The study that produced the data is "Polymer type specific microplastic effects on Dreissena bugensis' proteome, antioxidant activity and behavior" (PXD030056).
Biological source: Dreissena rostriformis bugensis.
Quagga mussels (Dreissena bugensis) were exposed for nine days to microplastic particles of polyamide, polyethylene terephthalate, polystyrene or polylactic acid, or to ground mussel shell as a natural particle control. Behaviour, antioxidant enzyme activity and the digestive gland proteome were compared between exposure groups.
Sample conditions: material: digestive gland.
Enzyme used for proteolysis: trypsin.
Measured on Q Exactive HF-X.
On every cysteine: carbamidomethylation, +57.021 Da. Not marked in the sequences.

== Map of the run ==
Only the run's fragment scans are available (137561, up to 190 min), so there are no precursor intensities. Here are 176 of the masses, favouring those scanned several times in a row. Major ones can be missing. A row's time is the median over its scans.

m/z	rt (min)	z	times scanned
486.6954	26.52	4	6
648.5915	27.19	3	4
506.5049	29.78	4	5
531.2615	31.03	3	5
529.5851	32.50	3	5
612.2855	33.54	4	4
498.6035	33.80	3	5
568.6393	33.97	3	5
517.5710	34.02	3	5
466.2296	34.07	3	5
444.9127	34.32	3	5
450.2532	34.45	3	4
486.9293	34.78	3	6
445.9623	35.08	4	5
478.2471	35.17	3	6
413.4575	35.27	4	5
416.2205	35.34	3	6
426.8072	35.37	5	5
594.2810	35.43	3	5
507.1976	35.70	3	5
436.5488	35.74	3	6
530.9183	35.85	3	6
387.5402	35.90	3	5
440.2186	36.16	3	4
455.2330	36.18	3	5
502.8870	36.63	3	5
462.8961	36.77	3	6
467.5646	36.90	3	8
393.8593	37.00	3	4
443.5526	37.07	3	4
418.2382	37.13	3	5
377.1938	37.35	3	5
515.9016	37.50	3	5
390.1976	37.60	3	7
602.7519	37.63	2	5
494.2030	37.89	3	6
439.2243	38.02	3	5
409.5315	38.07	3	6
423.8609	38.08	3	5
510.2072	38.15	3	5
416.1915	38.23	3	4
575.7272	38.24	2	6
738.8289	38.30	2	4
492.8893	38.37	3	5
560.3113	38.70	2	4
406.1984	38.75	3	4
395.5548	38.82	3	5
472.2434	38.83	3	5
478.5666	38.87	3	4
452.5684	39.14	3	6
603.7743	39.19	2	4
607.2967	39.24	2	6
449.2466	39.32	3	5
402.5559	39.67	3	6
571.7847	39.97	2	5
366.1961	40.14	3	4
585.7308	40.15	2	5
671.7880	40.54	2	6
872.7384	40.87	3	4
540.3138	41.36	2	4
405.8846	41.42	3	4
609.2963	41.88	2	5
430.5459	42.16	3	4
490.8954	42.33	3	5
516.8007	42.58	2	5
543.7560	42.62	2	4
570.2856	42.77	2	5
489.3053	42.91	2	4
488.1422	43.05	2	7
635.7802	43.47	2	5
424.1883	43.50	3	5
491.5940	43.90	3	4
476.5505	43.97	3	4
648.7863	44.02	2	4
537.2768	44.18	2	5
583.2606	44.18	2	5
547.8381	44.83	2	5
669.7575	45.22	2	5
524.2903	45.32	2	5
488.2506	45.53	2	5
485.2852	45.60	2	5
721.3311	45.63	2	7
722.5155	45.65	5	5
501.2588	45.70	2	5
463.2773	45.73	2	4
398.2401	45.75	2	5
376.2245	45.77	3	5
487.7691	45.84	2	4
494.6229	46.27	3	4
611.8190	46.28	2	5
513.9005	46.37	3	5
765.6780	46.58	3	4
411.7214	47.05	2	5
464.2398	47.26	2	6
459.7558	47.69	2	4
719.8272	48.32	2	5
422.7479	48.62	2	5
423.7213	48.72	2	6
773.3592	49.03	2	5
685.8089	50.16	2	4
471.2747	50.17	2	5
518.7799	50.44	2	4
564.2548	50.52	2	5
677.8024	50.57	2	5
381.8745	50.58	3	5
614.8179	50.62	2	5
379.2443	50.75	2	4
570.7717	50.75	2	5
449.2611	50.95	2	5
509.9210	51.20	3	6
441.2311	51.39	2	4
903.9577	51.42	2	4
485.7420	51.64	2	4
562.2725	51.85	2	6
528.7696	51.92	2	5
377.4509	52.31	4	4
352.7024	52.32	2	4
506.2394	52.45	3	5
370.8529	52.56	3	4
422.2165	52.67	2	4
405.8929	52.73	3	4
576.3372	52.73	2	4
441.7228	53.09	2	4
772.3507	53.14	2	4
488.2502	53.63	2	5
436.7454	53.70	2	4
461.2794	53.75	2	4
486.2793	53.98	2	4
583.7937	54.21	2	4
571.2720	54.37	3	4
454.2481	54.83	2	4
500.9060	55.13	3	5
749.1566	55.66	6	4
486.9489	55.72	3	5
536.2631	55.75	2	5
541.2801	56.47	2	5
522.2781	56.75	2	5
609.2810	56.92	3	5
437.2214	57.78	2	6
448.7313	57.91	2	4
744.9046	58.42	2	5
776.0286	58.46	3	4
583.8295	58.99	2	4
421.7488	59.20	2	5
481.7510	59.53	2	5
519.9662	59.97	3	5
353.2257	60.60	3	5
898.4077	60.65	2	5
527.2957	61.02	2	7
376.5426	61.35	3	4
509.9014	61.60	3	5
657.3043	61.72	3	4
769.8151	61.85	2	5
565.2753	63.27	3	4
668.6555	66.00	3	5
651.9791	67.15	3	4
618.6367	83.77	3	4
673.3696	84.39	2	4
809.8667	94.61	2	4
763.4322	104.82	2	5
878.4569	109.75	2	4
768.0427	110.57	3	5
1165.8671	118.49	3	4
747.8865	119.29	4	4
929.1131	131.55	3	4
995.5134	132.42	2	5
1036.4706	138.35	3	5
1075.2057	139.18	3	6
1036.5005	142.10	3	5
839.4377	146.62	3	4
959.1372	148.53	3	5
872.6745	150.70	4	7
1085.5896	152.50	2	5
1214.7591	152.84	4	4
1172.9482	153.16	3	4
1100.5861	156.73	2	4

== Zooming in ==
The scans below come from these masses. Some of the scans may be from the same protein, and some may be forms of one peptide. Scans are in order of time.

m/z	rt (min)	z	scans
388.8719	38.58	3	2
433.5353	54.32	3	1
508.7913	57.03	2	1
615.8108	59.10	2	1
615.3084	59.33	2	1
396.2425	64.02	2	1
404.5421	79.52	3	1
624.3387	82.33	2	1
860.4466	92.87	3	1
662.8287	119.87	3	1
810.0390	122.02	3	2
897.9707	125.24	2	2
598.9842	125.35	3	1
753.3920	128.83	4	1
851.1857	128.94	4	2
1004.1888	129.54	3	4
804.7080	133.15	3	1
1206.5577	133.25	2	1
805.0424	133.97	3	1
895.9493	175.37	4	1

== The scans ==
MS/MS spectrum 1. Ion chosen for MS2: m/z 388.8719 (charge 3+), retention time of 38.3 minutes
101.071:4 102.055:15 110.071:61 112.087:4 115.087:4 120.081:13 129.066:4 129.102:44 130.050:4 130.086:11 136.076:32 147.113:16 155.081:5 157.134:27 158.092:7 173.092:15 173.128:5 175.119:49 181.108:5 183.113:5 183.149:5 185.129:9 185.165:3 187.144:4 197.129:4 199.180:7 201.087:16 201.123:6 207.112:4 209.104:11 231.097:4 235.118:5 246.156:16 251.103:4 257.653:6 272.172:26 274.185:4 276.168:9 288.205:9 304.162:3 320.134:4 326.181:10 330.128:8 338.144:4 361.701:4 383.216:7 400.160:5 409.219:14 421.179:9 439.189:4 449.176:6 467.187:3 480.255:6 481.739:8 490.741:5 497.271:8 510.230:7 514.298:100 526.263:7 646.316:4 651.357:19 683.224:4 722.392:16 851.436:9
Fragment annotation:
  175.119 y1
  304.162 y2
  514.298 y4
  257.653 y4^2+
  651.357 y5
  326.181 y5^2+
  722.392 y6
  361.701 y6^2+
  851.436 y7
  490.741 y8^2+
  526.263 y9^2+
  185.129 b2
  158.092 y1-NH3
  497.271 y4-NH3
  481.739 y8-H2O^2+
  157.134 a2
  173.092 AE-CO internal
  181.108 AH-CO internal
  201.087 AE internal
  209.104 AH internal
  235.118 HP internal
  320.134 EAH-H2O internal
  330.128 AEE internal
  338.144 EAH internal
  467.187 EEAH internal
  102.055 imm. E
  110.071 imm. H
  112.087 imm. R-NH3
Possible peptides: {"LAEEAHPLER": 0.99}
Source protein: F-ATPase delta subunit (DPMN_057212, A0A9D4CUV5, Dreissena polymorpha)

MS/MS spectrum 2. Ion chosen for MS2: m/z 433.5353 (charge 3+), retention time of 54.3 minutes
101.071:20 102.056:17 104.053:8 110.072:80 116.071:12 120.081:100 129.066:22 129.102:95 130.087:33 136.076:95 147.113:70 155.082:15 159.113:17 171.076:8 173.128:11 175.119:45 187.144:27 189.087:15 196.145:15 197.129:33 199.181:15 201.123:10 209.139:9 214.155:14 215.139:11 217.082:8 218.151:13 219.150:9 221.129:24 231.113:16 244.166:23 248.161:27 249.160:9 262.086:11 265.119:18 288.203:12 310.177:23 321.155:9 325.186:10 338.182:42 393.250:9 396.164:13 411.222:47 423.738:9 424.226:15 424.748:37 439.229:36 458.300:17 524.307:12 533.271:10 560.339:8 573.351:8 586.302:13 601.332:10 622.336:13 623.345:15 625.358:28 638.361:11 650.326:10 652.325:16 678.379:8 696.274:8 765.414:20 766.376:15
Fragment annotation:
  175.119 y1
  338.182 y2
  439.229 y3
  586.302 y4
  321.155 y2-NH3
  396.164 b3-NH3
  696.274 b6-NH3
  101.071 a1
  102.056 imm. E
  110.072 imm. H
  120.081 imm. F
  136.076 imm. Y
Possible peptides: {"QFHEGNFTYR": 0.90}
Source protein: Uncharacterized protein (DPMN_086952, A0A9D4KT91, Dreissena polymorpha)

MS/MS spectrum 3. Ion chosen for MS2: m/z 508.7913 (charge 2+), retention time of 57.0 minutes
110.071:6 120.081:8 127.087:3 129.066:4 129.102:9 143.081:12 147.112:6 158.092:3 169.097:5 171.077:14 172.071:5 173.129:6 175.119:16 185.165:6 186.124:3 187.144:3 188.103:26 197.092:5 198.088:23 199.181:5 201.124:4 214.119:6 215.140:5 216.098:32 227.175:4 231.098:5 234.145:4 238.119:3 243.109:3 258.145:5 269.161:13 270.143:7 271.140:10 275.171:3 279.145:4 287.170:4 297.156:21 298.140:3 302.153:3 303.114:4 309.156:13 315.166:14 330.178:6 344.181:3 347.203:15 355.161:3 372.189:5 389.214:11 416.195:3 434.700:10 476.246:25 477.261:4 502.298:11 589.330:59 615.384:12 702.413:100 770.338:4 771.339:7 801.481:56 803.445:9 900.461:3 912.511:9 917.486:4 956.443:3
Fragment annotation:
  147.112 y1
  275.171 y2
  502.298 y4
  589.330 y5
  702.413 y6
  801.481 y7
  216.098 b2
  315.166 b3
  129.102 y1-H2O
  258.145 y2-NH3
  198.088 b2-H2O
  297.156 b3-H2O
  298.140 b3-NH3
  188.103 a2
  287.170 a3
  173.129 TV-CO internal
  201.124 TV internal
Possible peptides: {"NTVISVQQK": 0.99}
Source protein: AIG1-type G domain-containing protein (DPMN_144931, A0A9D4F7Q2, Dreissena polymorpha)

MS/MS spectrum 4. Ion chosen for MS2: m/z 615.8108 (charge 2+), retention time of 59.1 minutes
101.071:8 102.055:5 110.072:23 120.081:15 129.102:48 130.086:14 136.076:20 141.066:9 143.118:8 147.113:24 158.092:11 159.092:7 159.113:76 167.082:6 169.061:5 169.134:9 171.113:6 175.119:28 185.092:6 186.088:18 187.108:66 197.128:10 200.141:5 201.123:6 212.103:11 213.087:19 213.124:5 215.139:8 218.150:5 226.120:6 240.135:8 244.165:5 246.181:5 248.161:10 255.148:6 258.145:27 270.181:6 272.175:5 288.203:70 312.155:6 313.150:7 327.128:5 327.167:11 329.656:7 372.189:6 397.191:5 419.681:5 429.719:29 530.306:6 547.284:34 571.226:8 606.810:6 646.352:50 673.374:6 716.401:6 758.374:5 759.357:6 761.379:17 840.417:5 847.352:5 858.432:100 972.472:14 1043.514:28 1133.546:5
Fragment annotation:
  175.119 y1
  288.203 y2
  547.284 y5
  646.352 y6
  761.379 y7
  858.432 y8
  429.719 y8^2+
  972.472 y9
  1043.514 y10
  187.108 b2
  258.145 b3
  372.189 b4
  158.092 y1-NH3
  840.417 y8-H2O
  240.135 b3-H2O
  159.113 a2
  143.118 VA-CO internal
  171.113 VA internal
  185.092 PD-CO internal
  186.088 AN internal
  212.103 NP internal
  213.087 PD internal
  312.155 PDV internal
  327.128 NPD internal
Possible peptides: {"SVANPDVGSDLR isolated at M+1": 0.99}
Source protein: Uncharacterized protein (DPMN_097330, A0A9D4LAY5, Dreissena polymorpha)

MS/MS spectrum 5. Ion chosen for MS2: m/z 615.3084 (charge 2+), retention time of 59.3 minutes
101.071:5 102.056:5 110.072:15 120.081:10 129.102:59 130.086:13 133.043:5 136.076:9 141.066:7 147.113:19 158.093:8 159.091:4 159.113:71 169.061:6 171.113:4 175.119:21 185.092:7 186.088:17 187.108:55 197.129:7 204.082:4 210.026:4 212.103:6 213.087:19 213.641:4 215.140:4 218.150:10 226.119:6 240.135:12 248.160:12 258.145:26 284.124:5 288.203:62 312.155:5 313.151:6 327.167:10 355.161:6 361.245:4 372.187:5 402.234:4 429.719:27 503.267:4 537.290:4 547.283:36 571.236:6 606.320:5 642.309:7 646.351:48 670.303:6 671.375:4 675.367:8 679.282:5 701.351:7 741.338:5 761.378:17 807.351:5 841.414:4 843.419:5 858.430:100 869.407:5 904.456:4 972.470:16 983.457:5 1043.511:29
Fragment annotation:
  175.119 y1
  288.203 y2
  547.283 y5
  646.351 y6
  761.378 y7
  858.430 y8
  429.719 y8^2+
  972.470 y9
  1043.511 y10
  187.108 b2
  258.145 b3
  372.187 b4
  158.093 y1-NH3
  240.135 b3-H2O
  355.161 b4-NH3
  159.113 a2
  171.113 VA internal
  185.092 PD-CO internal
  186.088 AN internal
  212.103 NP internal
  213.087 PD internal
  312.155 PDV internal
  571.236 PDVGSD internal
Possible peptides: {"SVANPDVGSDLR": 0.99}
Source protein: Uncharacterized protein (DPMN_097330, A0A9D4LAY5, Dreissena polymorpha)

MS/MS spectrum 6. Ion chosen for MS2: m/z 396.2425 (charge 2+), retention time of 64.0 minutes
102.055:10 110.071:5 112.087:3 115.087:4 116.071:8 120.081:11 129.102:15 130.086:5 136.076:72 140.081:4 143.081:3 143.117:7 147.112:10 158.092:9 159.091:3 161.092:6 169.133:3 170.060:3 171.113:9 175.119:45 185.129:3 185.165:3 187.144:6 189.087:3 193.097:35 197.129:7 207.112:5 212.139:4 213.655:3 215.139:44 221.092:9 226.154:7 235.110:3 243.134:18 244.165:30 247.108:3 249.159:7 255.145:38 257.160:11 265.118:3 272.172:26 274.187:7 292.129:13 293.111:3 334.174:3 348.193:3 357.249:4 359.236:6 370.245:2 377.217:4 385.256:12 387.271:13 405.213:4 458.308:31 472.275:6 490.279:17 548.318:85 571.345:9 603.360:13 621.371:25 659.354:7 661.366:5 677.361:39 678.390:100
Fragment annotation:
  175.119 y1
  274.187 y2
  387.271 y3
  458.308 y4
  621.371 y5
  678.390 y6
  171.113 b2
  334.174 b3
  405.213 b4
  158.092 y1-NH3
  257.160 y2-NH3
  370.245 y3-NH3
  661.366 y6-NH3
  143.117 a2
  377.217 a4
  292.129 GYA internal
  348.193 YAI internal
  112.087 imm. R-NH3
  136.076 imm. Y
Possible peptides: {"IGYAIVR": 0.99}
Source protein: carbonyl reductase (NADPH) (DPMN_180142, A0A9D4IMZ1, Dreissena polymorpha)

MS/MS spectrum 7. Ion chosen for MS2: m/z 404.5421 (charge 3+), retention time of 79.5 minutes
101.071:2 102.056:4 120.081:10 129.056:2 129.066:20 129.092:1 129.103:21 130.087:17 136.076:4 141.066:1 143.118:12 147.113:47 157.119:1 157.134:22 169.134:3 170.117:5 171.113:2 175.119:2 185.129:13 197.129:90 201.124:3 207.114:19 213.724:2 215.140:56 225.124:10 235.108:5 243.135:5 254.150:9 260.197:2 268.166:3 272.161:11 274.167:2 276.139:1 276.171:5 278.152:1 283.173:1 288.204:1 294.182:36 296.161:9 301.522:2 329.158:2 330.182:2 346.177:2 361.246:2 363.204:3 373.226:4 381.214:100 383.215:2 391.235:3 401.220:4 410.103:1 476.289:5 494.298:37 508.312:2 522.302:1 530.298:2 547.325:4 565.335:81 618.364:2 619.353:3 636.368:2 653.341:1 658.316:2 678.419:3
Fragment annotation: no assignments
Possible peptides: unidentified

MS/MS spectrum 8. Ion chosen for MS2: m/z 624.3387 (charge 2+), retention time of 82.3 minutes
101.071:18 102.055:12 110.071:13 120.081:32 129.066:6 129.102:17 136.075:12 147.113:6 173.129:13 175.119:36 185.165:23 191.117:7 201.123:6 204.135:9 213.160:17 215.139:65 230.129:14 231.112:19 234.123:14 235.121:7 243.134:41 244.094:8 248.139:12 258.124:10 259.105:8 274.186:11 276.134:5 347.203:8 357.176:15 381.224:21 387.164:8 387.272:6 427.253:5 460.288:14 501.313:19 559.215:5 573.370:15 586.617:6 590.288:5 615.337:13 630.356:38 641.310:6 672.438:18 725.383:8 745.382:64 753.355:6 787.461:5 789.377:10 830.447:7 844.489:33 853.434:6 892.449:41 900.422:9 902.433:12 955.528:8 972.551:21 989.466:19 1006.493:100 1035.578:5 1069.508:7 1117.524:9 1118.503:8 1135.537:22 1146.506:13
Fragment annotation:
  175.119 y1
  347.203 y3
  460.288 y4
  573.370 y5
  672.438 y6
  787.461 y7
  844.489 y8
  972.551 y9
  276.134 b2
  955.528 y9-NH3
  258.124 b2-H2O
  259.105 b2-NH3
  387.164 b3-NH3
  559.215 b5-NH3
  101.071 a1
  248.139 a2
  615.337 precursor-H2O^2+
  120.081 imm. F
Possible peptides: {"QFQGDVILTAR": 0.99}
Source protein: carbonyl reductase (NADPH) (DPMN_180142, A0A9D4IMZ1, Dreissena polymorpha)

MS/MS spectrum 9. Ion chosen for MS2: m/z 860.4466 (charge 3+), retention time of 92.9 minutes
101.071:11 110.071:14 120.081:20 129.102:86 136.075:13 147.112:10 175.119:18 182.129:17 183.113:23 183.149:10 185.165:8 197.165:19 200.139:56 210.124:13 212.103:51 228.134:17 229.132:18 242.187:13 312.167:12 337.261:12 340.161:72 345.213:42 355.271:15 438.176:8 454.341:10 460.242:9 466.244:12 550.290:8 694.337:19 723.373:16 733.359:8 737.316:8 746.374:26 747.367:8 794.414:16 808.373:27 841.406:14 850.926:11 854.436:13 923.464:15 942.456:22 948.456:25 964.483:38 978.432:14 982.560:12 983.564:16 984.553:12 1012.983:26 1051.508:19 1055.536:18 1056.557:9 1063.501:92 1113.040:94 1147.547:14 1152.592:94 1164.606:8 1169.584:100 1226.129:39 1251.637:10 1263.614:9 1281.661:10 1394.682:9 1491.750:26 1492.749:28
Fragment annotation: no assignments
Possible peptides: unassigned

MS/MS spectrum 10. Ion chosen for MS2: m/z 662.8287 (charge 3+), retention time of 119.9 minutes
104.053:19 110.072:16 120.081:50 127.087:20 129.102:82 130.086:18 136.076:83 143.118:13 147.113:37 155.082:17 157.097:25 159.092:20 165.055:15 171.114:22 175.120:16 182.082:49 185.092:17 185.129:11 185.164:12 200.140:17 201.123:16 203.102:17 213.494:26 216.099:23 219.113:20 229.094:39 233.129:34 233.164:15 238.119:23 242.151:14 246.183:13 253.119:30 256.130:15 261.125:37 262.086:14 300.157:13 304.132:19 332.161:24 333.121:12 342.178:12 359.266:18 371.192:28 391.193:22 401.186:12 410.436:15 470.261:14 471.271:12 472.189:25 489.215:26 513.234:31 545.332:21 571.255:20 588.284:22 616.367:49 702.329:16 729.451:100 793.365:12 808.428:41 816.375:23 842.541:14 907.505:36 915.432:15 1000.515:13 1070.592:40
Fragment annotation: no assignments
Possible peptides: no peptide assigned

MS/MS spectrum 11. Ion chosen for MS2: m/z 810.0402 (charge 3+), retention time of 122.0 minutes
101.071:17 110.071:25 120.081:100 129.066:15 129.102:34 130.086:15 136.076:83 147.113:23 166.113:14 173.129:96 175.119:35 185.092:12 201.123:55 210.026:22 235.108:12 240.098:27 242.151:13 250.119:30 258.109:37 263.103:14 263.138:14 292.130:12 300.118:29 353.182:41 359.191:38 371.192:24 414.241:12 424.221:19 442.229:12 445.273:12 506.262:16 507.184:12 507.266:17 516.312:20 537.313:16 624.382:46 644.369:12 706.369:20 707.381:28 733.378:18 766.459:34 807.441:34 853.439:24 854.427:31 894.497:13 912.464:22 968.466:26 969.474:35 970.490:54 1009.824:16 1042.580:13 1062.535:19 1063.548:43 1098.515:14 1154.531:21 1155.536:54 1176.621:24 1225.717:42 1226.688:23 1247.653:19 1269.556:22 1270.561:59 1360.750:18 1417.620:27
Fragment annotation:
  147.113 y1
  445.273 y4
  516.312 y5
  644.369 y6
  807.441 y7
  970.490 y8
  507.184 b4
  129.102 y1-H2O
  130.086 y1-NH3
  1155.536 y20-NH3^2+
  300.118 PSD internal
  101.071 imm. Q
  120.081 imm. F
  136.076 imm. Y
Possible peptides: {"TEM[Oxidation]EFTFASPSDVYYQAAQVK": 0.90}
Source protein: F-ATPase delta subunit (DPMN_057212, A0A9D4CUV5, Dreissena polymorpha)
Probable co-eluting peptide: EQLAISEIGVAFPDK, charge 2, m/z 808.93; its peaks: b2 258.109, y3 359.191, b3 371.192, b4 442.229, y4 506.262

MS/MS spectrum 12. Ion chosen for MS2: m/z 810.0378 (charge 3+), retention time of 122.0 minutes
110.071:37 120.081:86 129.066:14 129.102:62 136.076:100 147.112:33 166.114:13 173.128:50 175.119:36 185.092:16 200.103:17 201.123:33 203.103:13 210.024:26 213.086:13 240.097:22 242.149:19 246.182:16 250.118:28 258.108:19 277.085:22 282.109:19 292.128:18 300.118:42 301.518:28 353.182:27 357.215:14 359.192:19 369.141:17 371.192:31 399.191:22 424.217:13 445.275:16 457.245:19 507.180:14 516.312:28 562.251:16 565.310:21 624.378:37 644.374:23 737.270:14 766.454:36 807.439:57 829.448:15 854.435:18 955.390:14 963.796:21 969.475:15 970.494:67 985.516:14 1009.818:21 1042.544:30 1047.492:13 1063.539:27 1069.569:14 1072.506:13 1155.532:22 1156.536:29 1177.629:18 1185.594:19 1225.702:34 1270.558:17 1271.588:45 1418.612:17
Same precursor as scan 11 and at about the same time. The peaks in common include that scan's b4, y1, y4, y5, y6, y7 and y8.
Fragment annotation:
  147.112 y1
  246.182 y2
  445.275 y4
  516.312 y5
  644.374 y6
  807.439 y7
  970.494 y8
  1069.569 y9
  507.180 b4
  129.102 y1-H2O
  357.215 y3-NH3
  1155.532 y20-NH3^2+
  213.086 b2-H2O
  737.270 b6-H2O
  955.390 b8-H2O
  203.103 a2
  282.109 PSD-H2O internal
  300.118 PSD internal
  399.191 PSDV internal
  562.251 PSDVY internal
  120.081 imm. F
  136.076 imm. Y
Possible peptides: {"TEM[Oxidation]EFTFASPSDVYYQAAQVK": 0.90}
Source protein: F-ATPase delta subunit (DPMN_057212, A0A9D4CUV5, Dreissena polymorpha)

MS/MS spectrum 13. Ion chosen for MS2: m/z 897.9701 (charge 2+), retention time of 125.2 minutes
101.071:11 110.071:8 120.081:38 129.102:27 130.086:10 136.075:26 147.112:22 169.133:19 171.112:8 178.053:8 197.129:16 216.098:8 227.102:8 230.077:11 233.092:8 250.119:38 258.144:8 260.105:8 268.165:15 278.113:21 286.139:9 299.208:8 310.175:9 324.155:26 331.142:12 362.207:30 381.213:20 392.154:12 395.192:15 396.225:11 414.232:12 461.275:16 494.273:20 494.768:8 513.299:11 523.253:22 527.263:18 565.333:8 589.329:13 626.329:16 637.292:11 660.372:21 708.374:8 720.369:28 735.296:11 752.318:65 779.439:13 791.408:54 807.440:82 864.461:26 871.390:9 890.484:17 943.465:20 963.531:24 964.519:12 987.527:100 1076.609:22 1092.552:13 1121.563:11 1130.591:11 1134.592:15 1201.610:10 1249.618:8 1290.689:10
Fragment annotation:
  147.112 y1
  310.175 y2
  381.213 y3
  565.333 y5
  864.461 y8
  963.531 y9
  1076.609 y10
  278.113 b2
  392.154 b4
  129.102 y1-H2O
  130.086 y1-NH3
  260.105 b2-H2O
  250.119 a2
  286.139 GLD internal
  136.075 imm. Y
Possible peptides: {"NYGGLDVLVNNAAIAYK": 0.99}
Source protein: carbonyl reductase (NADPH) (DPMN_180142, A0A9D4IMZ1, Dreissena polymorpha)

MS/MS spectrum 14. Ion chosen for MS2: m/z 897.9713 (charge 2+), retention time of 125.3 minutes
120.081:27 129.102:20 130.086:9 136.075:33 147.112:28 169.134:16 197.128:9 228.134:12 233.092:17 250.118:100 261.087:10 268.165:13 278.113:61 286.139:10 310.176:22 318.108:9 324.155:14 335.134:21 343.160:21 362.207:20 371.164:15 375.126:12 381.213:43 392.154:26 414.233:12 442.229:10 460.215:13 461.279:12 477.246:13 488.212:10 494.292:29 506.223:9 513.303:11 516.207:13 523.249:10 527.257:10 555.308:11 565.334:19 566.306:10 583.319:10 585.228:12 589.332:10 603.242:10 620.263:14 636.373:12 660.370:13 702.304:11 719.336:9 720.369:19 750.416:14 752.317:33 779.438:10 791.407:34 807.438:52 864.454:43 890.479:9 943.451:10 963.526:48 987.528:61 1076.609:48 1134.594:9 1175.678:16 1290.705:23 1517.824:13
Same precursor as scan 13 and at about the same time. Shared peaks include that scan's b4, y1, y2, y3, y5, y8, y9 and y10.
Fragment annotation:
  147.112 y1
  310.176 y2
  381.213 y3
  494.292 y4
  565.334 y5
  636.373 y6
  750.416 y7
  864.454 y8
  963.526 y9
  1076.609 y10
  1175.678 y11
  1290.705 y12
  1517.824 y15
  278.113 b2
  335.134 b3
  392.154 b4
  620.263 b6
  719.336 b7
  129.102 y1-H2O
  130.086 y1-NH3
  261.087 b2-NH3
  318.108 b3-NH3
  375.126 b4-NH3
  488.212 b5-NH3
  603.242 b6-NH3
  702.304 b7-NH3
  250.118 a2
  228.134 GGL internal
  286.139 GLD internal
  343.160 GGLD internal
  371.164 NNAA internal
  136.075 imm. Y
Possible peptides: {"NYGGLDVLVNNAAIAYK": 0.99}
Source protein: carbonyl reductase (NADPH) (DPMN_180142, A0A9D4IMZ1, Dreissena polymorpha)

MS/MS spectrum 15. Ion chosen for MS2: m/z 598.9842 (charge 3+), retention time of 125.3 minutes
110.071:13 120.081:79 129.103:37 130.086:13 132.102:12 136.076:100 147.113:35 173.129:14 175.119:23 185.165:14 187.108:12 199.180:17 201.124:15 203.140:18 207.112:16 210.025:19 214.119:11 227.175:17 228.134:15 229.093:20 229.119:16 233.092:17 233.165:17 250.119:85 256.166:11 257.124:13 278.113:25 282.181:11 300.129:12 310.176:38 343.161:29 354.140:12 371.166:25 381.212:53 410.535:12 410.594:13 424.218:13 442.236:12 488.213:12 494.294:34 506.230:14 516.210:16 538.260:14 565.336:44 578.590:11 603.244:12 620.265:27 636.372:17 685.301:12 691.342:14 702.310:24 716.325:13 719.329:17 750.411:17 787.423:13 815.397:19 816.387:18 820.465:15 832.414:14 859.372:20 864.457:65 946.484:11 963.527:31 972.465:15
The same neutral mass as scan 14, in a different charge state and at about the same time. The peaks in common include that scan's y2, y3, y4, y5, y6, y7, y8 and y9.
Fragment annotation:
  147.113 y1
  310.176 y2
  381.212 y3
  494.294 y4
  565.336 y5
  636.372 y6
  750.411 y7
  864.457 y8
  963.527 y9
  278.113 b2
  620.265 b6
  719.329 b7
  832.414 b8
  129.103 y1-H2O
  130.086 y1-NH3
  424.218 y8-NH3^2+
  946.484 y9-NH3
  488.213 b5-NH3
  603.244 b6-NH3
  702.310 b7-NH3
  815.397 b8-NH3
  250.119 a2
  691.342 a7
  201.124 LD-CO internal
  214.119 VN internal
  228.134 GGL internal
  229.093 NN internal
  229.119 LD internal
  256.166 AAI internal
  257.124 NAA internal
  300.129 NNA internal
  343.161 GGLD internal
  371.166 NNAA internal
  136.076 imm. Y
Possible peptides: {"NYGGLDVLVNNAAIAYK": 0.99}
Source protein: carbonyl reductase (NADPH) (DPMN_180142, A0A9D4IMZ1, Dreissena polymorpha)

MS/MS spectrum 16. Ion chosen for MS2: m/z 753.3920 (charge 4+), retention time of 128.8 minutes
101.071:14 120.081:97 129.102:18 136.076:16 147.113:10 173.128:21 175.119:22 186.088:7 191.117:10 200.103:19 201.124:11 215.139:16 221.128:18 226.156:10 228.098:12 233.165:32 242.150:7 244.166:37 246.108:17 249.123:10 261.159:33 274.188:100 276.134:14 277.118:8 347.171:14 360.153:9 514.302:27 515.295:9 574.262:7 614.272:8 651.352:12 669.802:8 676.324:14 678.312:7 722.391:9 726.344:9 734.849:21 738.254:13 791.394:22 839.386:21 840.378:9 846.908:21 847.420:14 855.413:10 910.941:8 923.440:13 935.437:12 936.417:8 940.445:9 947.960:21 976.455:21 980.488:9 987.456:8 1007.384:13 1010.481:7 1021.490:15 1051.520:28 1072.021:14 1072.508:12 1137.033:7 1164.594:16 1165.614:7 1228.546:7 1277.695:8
Relative to scan 1, this peptide measures about 1845.95 Da heavier. Recurring here: that scan's y1, y4, y5 and y6.
Fragment annotation:
  175.119 y1
  514.302 y4
  651.352 y5
  722.391 y6
  980.488 y8
  1051.520 y9
  1164.594 y10
  1277.695 y11
  261.159 b2
  233.165 a2
  242.150 GAI internal
  101.071 imm. Q
  120.081 imm. F
Possible peptides: {"IFVSSGAITVNNDSTVQLLAEEAHPLER": 0.90}
Source protein: F-ATPase delta subunit (DPMN_057212, A0A9D4CUV5, Dreissena polymorpha)

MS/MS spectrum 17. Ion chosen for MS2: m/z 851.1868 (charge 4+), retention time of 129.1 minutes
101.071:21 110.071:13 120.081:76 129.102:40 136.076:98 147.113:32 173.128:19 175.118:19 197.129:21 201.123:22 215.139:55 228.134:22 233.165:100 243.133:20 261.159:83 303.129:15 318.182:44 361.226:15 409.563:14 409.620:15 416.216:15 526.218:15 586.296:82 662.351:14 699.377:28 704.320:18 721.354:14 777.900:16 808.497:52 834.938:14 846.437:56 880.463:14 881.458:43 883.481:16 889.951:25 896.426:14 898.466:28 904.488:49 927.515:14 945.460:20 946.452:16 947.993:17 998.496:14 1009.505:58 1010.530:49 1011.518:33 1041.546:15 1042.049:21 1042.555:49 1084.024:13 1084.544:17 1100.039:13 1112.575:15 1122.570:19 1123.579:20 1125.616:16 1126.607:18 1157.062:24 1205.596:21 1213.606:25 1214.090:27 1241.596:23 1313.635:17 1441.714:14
Fragment annotation:
  147.113 y1
  904.488 y7
  1041.546 y8
  1112.575 y9
  1441.714 y12
  721.354 y12^2+
  777.900 y13^2+
  898.466 y15^2+
  947.993 y16^2+
  1042.049 y18^2+
  1157.062 y20^2+
  1214.090 y21^2+
  261.159 b2
  662.351 b7
  998.496 b28^3+
  129.102 y1-H2O
  889.951 y15-NH3^2+
  1205.596 y21-NH3^2+
  233.165 a2
  303.129 SSGA internal
  416.216 STVQ internal
  101.071 imm. Q
  110.071 imm. H
  120.081 imm. F
  1042.555 y18^2+ iso1
Possible peptides: {"IFVSSGAITVNN[Deamidated]DSTVQLLAEEAHPLERFDK": 0.55, "IFVSSGAITVN[Deamidated]NDSTVQLLAEEAHPLERFDK": 0.15, "IFVSSGAITVNNDSTVQLLAEEAHPLERFDK isolated at M+1": 0.05, "something else": 0.25}
Source protein: F-ATPase delta subunit (DPMN_057212, A0A9D4CUV5, Dreissena polymorpha), if the peptide is right

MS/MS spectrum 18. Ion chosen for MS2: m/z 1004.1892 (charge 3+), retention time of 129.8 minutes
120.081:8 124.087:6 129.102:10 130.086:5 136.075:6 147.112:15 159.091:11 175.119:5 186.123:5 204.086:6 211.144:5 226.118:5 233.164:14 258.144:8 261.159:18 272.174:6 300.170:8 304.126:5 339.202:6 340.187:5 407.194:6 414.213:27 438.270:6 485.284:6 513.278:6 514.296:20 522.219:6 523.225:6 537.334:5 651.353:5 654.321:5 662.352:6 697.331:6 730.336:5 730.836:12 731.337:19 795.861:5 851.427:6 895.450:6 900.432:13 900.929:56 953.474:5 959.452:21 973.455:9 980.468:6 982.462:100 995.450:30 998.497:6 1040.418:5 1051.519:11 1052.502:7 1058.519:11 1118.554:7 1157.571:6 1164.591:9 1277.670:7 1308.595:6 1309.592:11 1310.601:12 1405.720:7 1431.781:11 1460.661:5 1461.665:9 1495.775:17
The same neutral mass as scan 16, in a different charge state. Shared peaks include scan 16's b2, y1, y4, y5, y8, y9, y10 and y11.
Fragment annotation:
  175.119 y1
  514.296 y4
  651.353 y5
  851.427 y7
  980.468 y8
  1051.519 y9
  1164.591 y10
  1277.670 y11
  1118.554 y20^2+
  261.159 b2
  662.352 b7
  1405.720 b14
  895.450 y16-H2O^2+
  233.164 a2
  998.497 precursor-NH3^3+
  340.187 PLE internal
  120.081 imm. F
Possible peptides: {"IFVSSGAITVNNDSTVQLLAEEAHPLER": 0.90}
Source protein: F-ATPase delta subunit (DPMN_057212, A0A9D4CUV5, Dreissena polymorpha)

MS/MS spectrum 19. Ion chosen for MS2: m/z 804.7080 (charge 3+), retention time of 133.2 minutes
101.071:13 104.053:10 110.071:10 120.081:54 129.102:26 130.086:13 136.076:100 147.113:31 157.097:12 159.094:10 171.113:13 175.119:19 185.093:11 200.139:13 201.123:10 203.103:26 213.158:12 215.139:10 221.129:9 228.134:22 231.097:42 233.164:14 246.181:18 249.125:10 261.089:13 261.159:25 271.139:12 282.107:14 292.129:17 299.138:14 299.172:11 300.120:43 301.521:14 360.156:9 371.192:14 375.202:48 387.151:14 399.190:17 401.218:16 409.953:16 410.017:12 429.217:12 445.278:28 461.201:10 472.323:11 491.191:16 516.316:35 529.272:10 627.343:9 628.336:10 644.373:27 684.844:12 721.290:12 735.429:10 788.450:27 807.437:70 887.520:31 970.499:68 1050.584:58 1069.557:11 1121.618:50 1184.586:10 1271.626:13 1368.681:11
Compared with scan 12, this peptide measures about 15.99 Da lighter. Shared peaks include that scan's y1, y2, y4, y5, y6, y7 and y8.
Fragment annotation:
  147.113 y1
  246.181 y2
  445.278 y4
  516.316 y5
  644.373 y6
  807.437 y7
  970.499 y8
  1184.586 y10
  1271.626 y11
  1368.681 y12
  684.844 y12^2+
  231.097 b2
  129.102 y1-H2O
  130.086 y1-NH3
  627.343 y6-NH3
  721.290 b6-H2O
  203.103 a2
  157.097 SP-CO internal
  185.093 SP internal
  200.139 QV-CO internal
  221.129 FT-CO internal
  228.134 QV internal
  249.125 FT internal
  261.089 EM internal
  271.139 QAA internal
  282.107 PSD-H2O internal
  292.129 YQ internal
  299.172 AQV internal
  300.120 PSD internal
  387.151 SPSD internal
  399.190 PSDV internal
  101.071 imm. Q
  104.053 imm. M
  120.081 imm. F
  136.076 imm. Y
Possible peptides: {"TEMEFTFASPSDVYYQAAQVK": 0.99}
Source protein: F-ATPase delta subunit (DPMN_057212, A0A9D4CUV5, Dreissena polymorpha)

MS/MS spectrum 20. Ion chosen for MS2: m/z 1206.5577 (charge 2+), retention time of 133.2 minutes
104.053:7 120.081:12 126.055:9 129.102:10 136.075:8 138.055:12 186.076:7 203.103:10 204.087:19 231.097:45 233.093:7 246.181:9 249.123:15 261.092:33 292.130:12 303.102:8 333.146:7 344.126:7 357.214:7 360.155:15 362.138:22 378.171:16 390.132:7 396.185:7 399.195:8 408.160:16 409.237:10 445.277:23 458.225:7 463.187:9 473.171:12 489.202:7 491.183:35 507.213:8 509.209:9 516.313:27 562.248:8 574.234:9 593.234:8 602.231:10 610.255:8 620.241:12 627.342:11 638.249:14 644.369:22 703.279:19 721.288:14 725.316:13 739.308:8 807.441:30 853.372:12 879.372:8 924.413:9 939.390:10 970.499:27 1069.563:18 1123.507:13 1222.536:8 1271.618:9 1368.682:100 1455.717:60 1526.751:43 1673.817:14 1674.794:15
The same neutral mass as scan 19, at another charge and at about the same time. The peaks in common include scan 19's y2, y4, y5, y6, y7, y8, y11 and y12.
Fragment annotation:
  246.181 y2
  445.277 y4
  516.313 y5
  644.369 y6
  807.441 y7
  970.499 y8
  1069.563 y9
  1271.618 y11
  1368.682 y12
  1455.717 y13
  1526.751 y14
  1673.817 y15
  231.097 b2
  362.138 b3
  491.183 b4
  638.249 b5
  739.308 b6
  129.102 y1-H2O
  357.214 y3-NH3
  627.342 y6-NH3
  344.126 b3-H2O
  473.171 b4-H2O
  620.241 b5-H2O
  721.288 b6-H2O
  939.390 b8-H2O
  203.103 a2
  463.187 a4
  610.255 a5
  233.093 EM-CO internal
  249.123 FT internal
  261.092 EM internal
  292.130 YQ internal
  390.132 EME internal
  408.160 MEF internal
  509.209 MEFT internal
  562.248 PSDVY internal
  725.316 PSDVYY internal
  104.053 imm. M
  120.081 imm. F
  136.075 imm. Y
Possible peptides: {"TEMEFTFASPSDVYYQAAQVK": 0.99}
Source protein: F-ATPase delta subunit (DPMN_057212, A0A9D4CUV5, Dreissena polymorpha)

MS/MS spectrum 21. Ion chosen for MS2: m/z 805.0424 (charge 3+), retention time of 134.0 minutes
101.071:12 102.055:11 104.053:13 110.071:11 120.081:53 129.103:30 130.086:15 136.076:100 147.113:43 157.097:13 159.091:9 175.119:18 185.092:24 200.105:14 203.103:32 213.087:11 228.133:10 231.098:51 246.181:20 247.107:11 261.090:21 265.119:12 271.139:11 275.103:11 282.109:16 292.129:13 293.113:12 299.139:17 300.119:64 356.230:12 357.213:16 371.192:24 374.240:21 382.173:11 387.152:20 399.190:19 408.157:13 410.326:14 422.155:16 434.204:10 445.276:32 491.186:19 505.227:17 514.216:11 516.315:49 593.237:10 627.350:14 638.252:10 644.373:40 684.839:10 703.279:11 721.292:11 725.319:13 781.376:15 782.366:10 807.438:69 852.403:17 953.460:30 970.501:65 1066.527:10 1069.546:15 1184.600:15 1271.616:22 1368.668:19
Fragment annotation:
  147.113 y1
  246.181 y2
  374.240 y3
  445.276 y4
  516.315 y5
  644.373 y6
  807.438 y7
  970.501 y8
  1184.600 y10
  1271.616 y11
  1368.668 y12
  684.839 y12^2+
  231.098 b2
  491.186 b4
  638.252 b5
  129.103 y1-H2O
  130.086 y1-NH3
  356.230 y3-H2O
  357.213 y3-NH3
  627.350 y6-NH3
  953.460 y8-NH3
  213.087 b2-H2O
  721.292 b6-H2O
  203.103 a2
  157.097 SP-CO internal
  185.092 SP internal
  200.105 QA internal
  228.133 QV internal
  261.090 EM internal
  271.139 QAA internal
  282.109 PSD-H2O internal
  292.129 YQ internal
  300.119 PSD internal
  387.152 SPSD internal
  399.190 PSDV internal
  408.157 MEF internal
  434.204 YQAA internal
  725.319 PSDVYY internal
  101.071 imm. Q
  102.055 imm. E
  104.053 imm. M
  120.081 imm. F
  136.076 imm. Y
Possible peptides: {"TEMEFTFASPSDVYYQAAQVK isolated at M+1": 0.99}
Source protein: F-ATPase delta subunit (DPMN_057212, A0A9D4CUV5, Dreissena polymorpha)

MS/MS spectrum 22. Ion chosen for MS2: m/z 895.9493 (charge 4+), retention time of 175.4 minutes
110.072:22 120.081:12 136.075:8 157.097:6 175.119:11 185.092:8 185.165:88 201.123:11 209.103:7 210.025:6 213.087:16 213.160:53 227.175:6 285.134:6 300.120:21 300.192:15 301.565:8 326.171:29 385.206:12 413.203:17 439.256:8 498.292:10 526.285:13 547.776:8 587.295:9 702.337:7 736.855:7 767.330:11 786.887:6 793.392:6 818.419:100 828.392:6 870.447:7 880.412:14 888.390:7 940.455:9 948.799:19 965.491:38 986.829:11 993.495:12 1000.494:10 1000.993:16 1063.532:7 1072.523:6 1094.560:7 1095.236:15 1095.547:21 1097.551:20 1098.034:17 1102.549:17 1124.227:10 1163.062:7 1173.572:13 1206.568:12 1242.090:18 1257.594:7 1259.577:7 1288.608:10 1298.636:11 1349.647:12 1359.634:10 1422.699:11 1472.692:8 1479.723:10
Fragment annotation:
  175.119 y1
  702.337 y6
  888.390 y8
  1072.523 y10
  1257.594 y12
  1472.692 y14
  736.855 y14^2+
  767.330 b7
  880.412 b8
  993.495 b9
  1094.560 b10
  547.776 b10^2+
  110.072 imm. H
  120.081 imm. F
Possible peptides: {"HQGLESDLLTLDDQINTIVSQGQALADAGHFDR isolated at M+3": 0.80, "HQGLESDLLTLDDQIN[Deamidated]TIVSQGQALADAGHFDR isolated at M+2": 0.05}
The 1 Da shift has two readings: isotope or deamidation.
Source protein: Uncharacterized protein (DPMN_097330, A0A9D4LAY5, Dreissena polymorpha)

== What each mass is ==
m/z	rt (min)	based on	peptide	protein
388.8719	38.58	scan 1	LAEEAHPLER	F-ATPase delta subunit (A0A9D4CUV5)
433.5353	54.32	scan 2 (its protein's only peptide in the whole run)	QFHEGNFTYR	Uncharacterized protein (A0A9D4KT91) (rests on one peptide)
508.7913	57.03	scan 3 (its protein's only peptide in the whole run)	NTVISVQQK	AIG1-type G domain-containing protein (A0A9D4F7Q2) (rests on one peptide)
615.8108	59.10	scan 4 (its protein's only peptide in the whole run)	SVANPDVGSDLR isolated at M+1	Uncharacterized protein (A0A9D4LAY5) (rests on one peptide)
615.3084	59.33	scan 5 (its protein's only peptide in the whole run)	SVANPDVGSDLR	Uncharacterized protein (A0A9D4LAY5) (rests on one peptide)
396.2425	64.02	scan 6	IGYAIVR	carbonyl reductase (NADPH) (A0A9D4IMZ1)
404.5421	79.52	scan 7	unassigned	-
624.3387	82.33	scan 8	QFQGDVILTAR	carbonyl reductase (NADPH) (A0A9D4IMZ1)
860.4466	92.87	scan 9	unassigned	-
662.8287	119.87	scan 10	unassigned	-
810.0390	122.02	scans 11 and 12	TEM[Oxidation]EFTFASPSDVYYQAAQVK	F-ATPase delta subunit (A0A9D4CUV5)
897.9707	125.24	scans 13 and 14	NYGGLDVLVNNAAIAYK	carbonyl reductase (NADPH) (A0A9D4IMZ1)
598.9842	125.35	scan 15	NYGGLDVLVNNAAIAYK	carbonyl reductase (NADPH) (A0A9D4IMZ1)
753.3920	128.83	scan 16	IFVSSGAITVNNDSTVQLLAEEAHPLER	F-ATPase delta subunit (A0A9D4CUV5)
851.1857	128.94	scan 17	IFVSSGAITVNN[Deamidated]DSTVQLLAEEAHPLERFDK (uncertain)	F-ATPase delta subunit (A0A9D4CUV5), if the peptide is right
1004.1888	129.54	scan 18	IFVSSGAITVNNDSTVQLLAEEAHPLER	F-ATPase delta subunit (A0A9D4CUV5)
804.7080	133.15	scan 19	TEMEFTFASPSDVYYQAAQVK	F-ATPase delta subunit (A0A9D4CUV5)
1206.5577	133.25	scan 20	TEMEFTFASPSDVYYQAAQVK	F-ATPase delta subunit (A0A9D4CUV5)
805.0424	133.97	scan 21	TEMEFTFASPSDVYYQAAQVK isolated at M+1	F-ATPase delta subunit (A0A9D4CUV5)
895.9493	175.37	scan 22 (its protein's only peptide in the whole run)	HQGLESDLLTLDDQINTIVSQGQALADAGHFDR isolated at M+3 (uncertain)	Uncharacterized protein (A0A9D4LAY5) (rests on one peptide)

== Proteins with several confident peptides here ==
- Scans 1, 11, 12, 16, 18, 19, 20 and 21: 3 peptides of F-ATPase delta subunit (DPMN_057212, A0A9D4CUV5, Dreissena polymorpha). These scans cover residues 37-57 and 98-125 of its 173 residues. Scan 17 may belong here too.
- Scans 4, 5 and 22: 2 peptides of Uncharacterized protein (DPMN_097330, A0A9D4LAY5, Dreissena polymorpha). These scans cover residues 4-15 and 24-56 of its 69 residues.
- Scans 6, 8, 13, 14 and 15: 3 peptides of carbonyl reductase (NADPH) (DPMN_180142, A0A9D4IMZ1, Dreissena polymorpha). These scans cover residues 17-23, 28-38 and 80-96 of its 302 residues.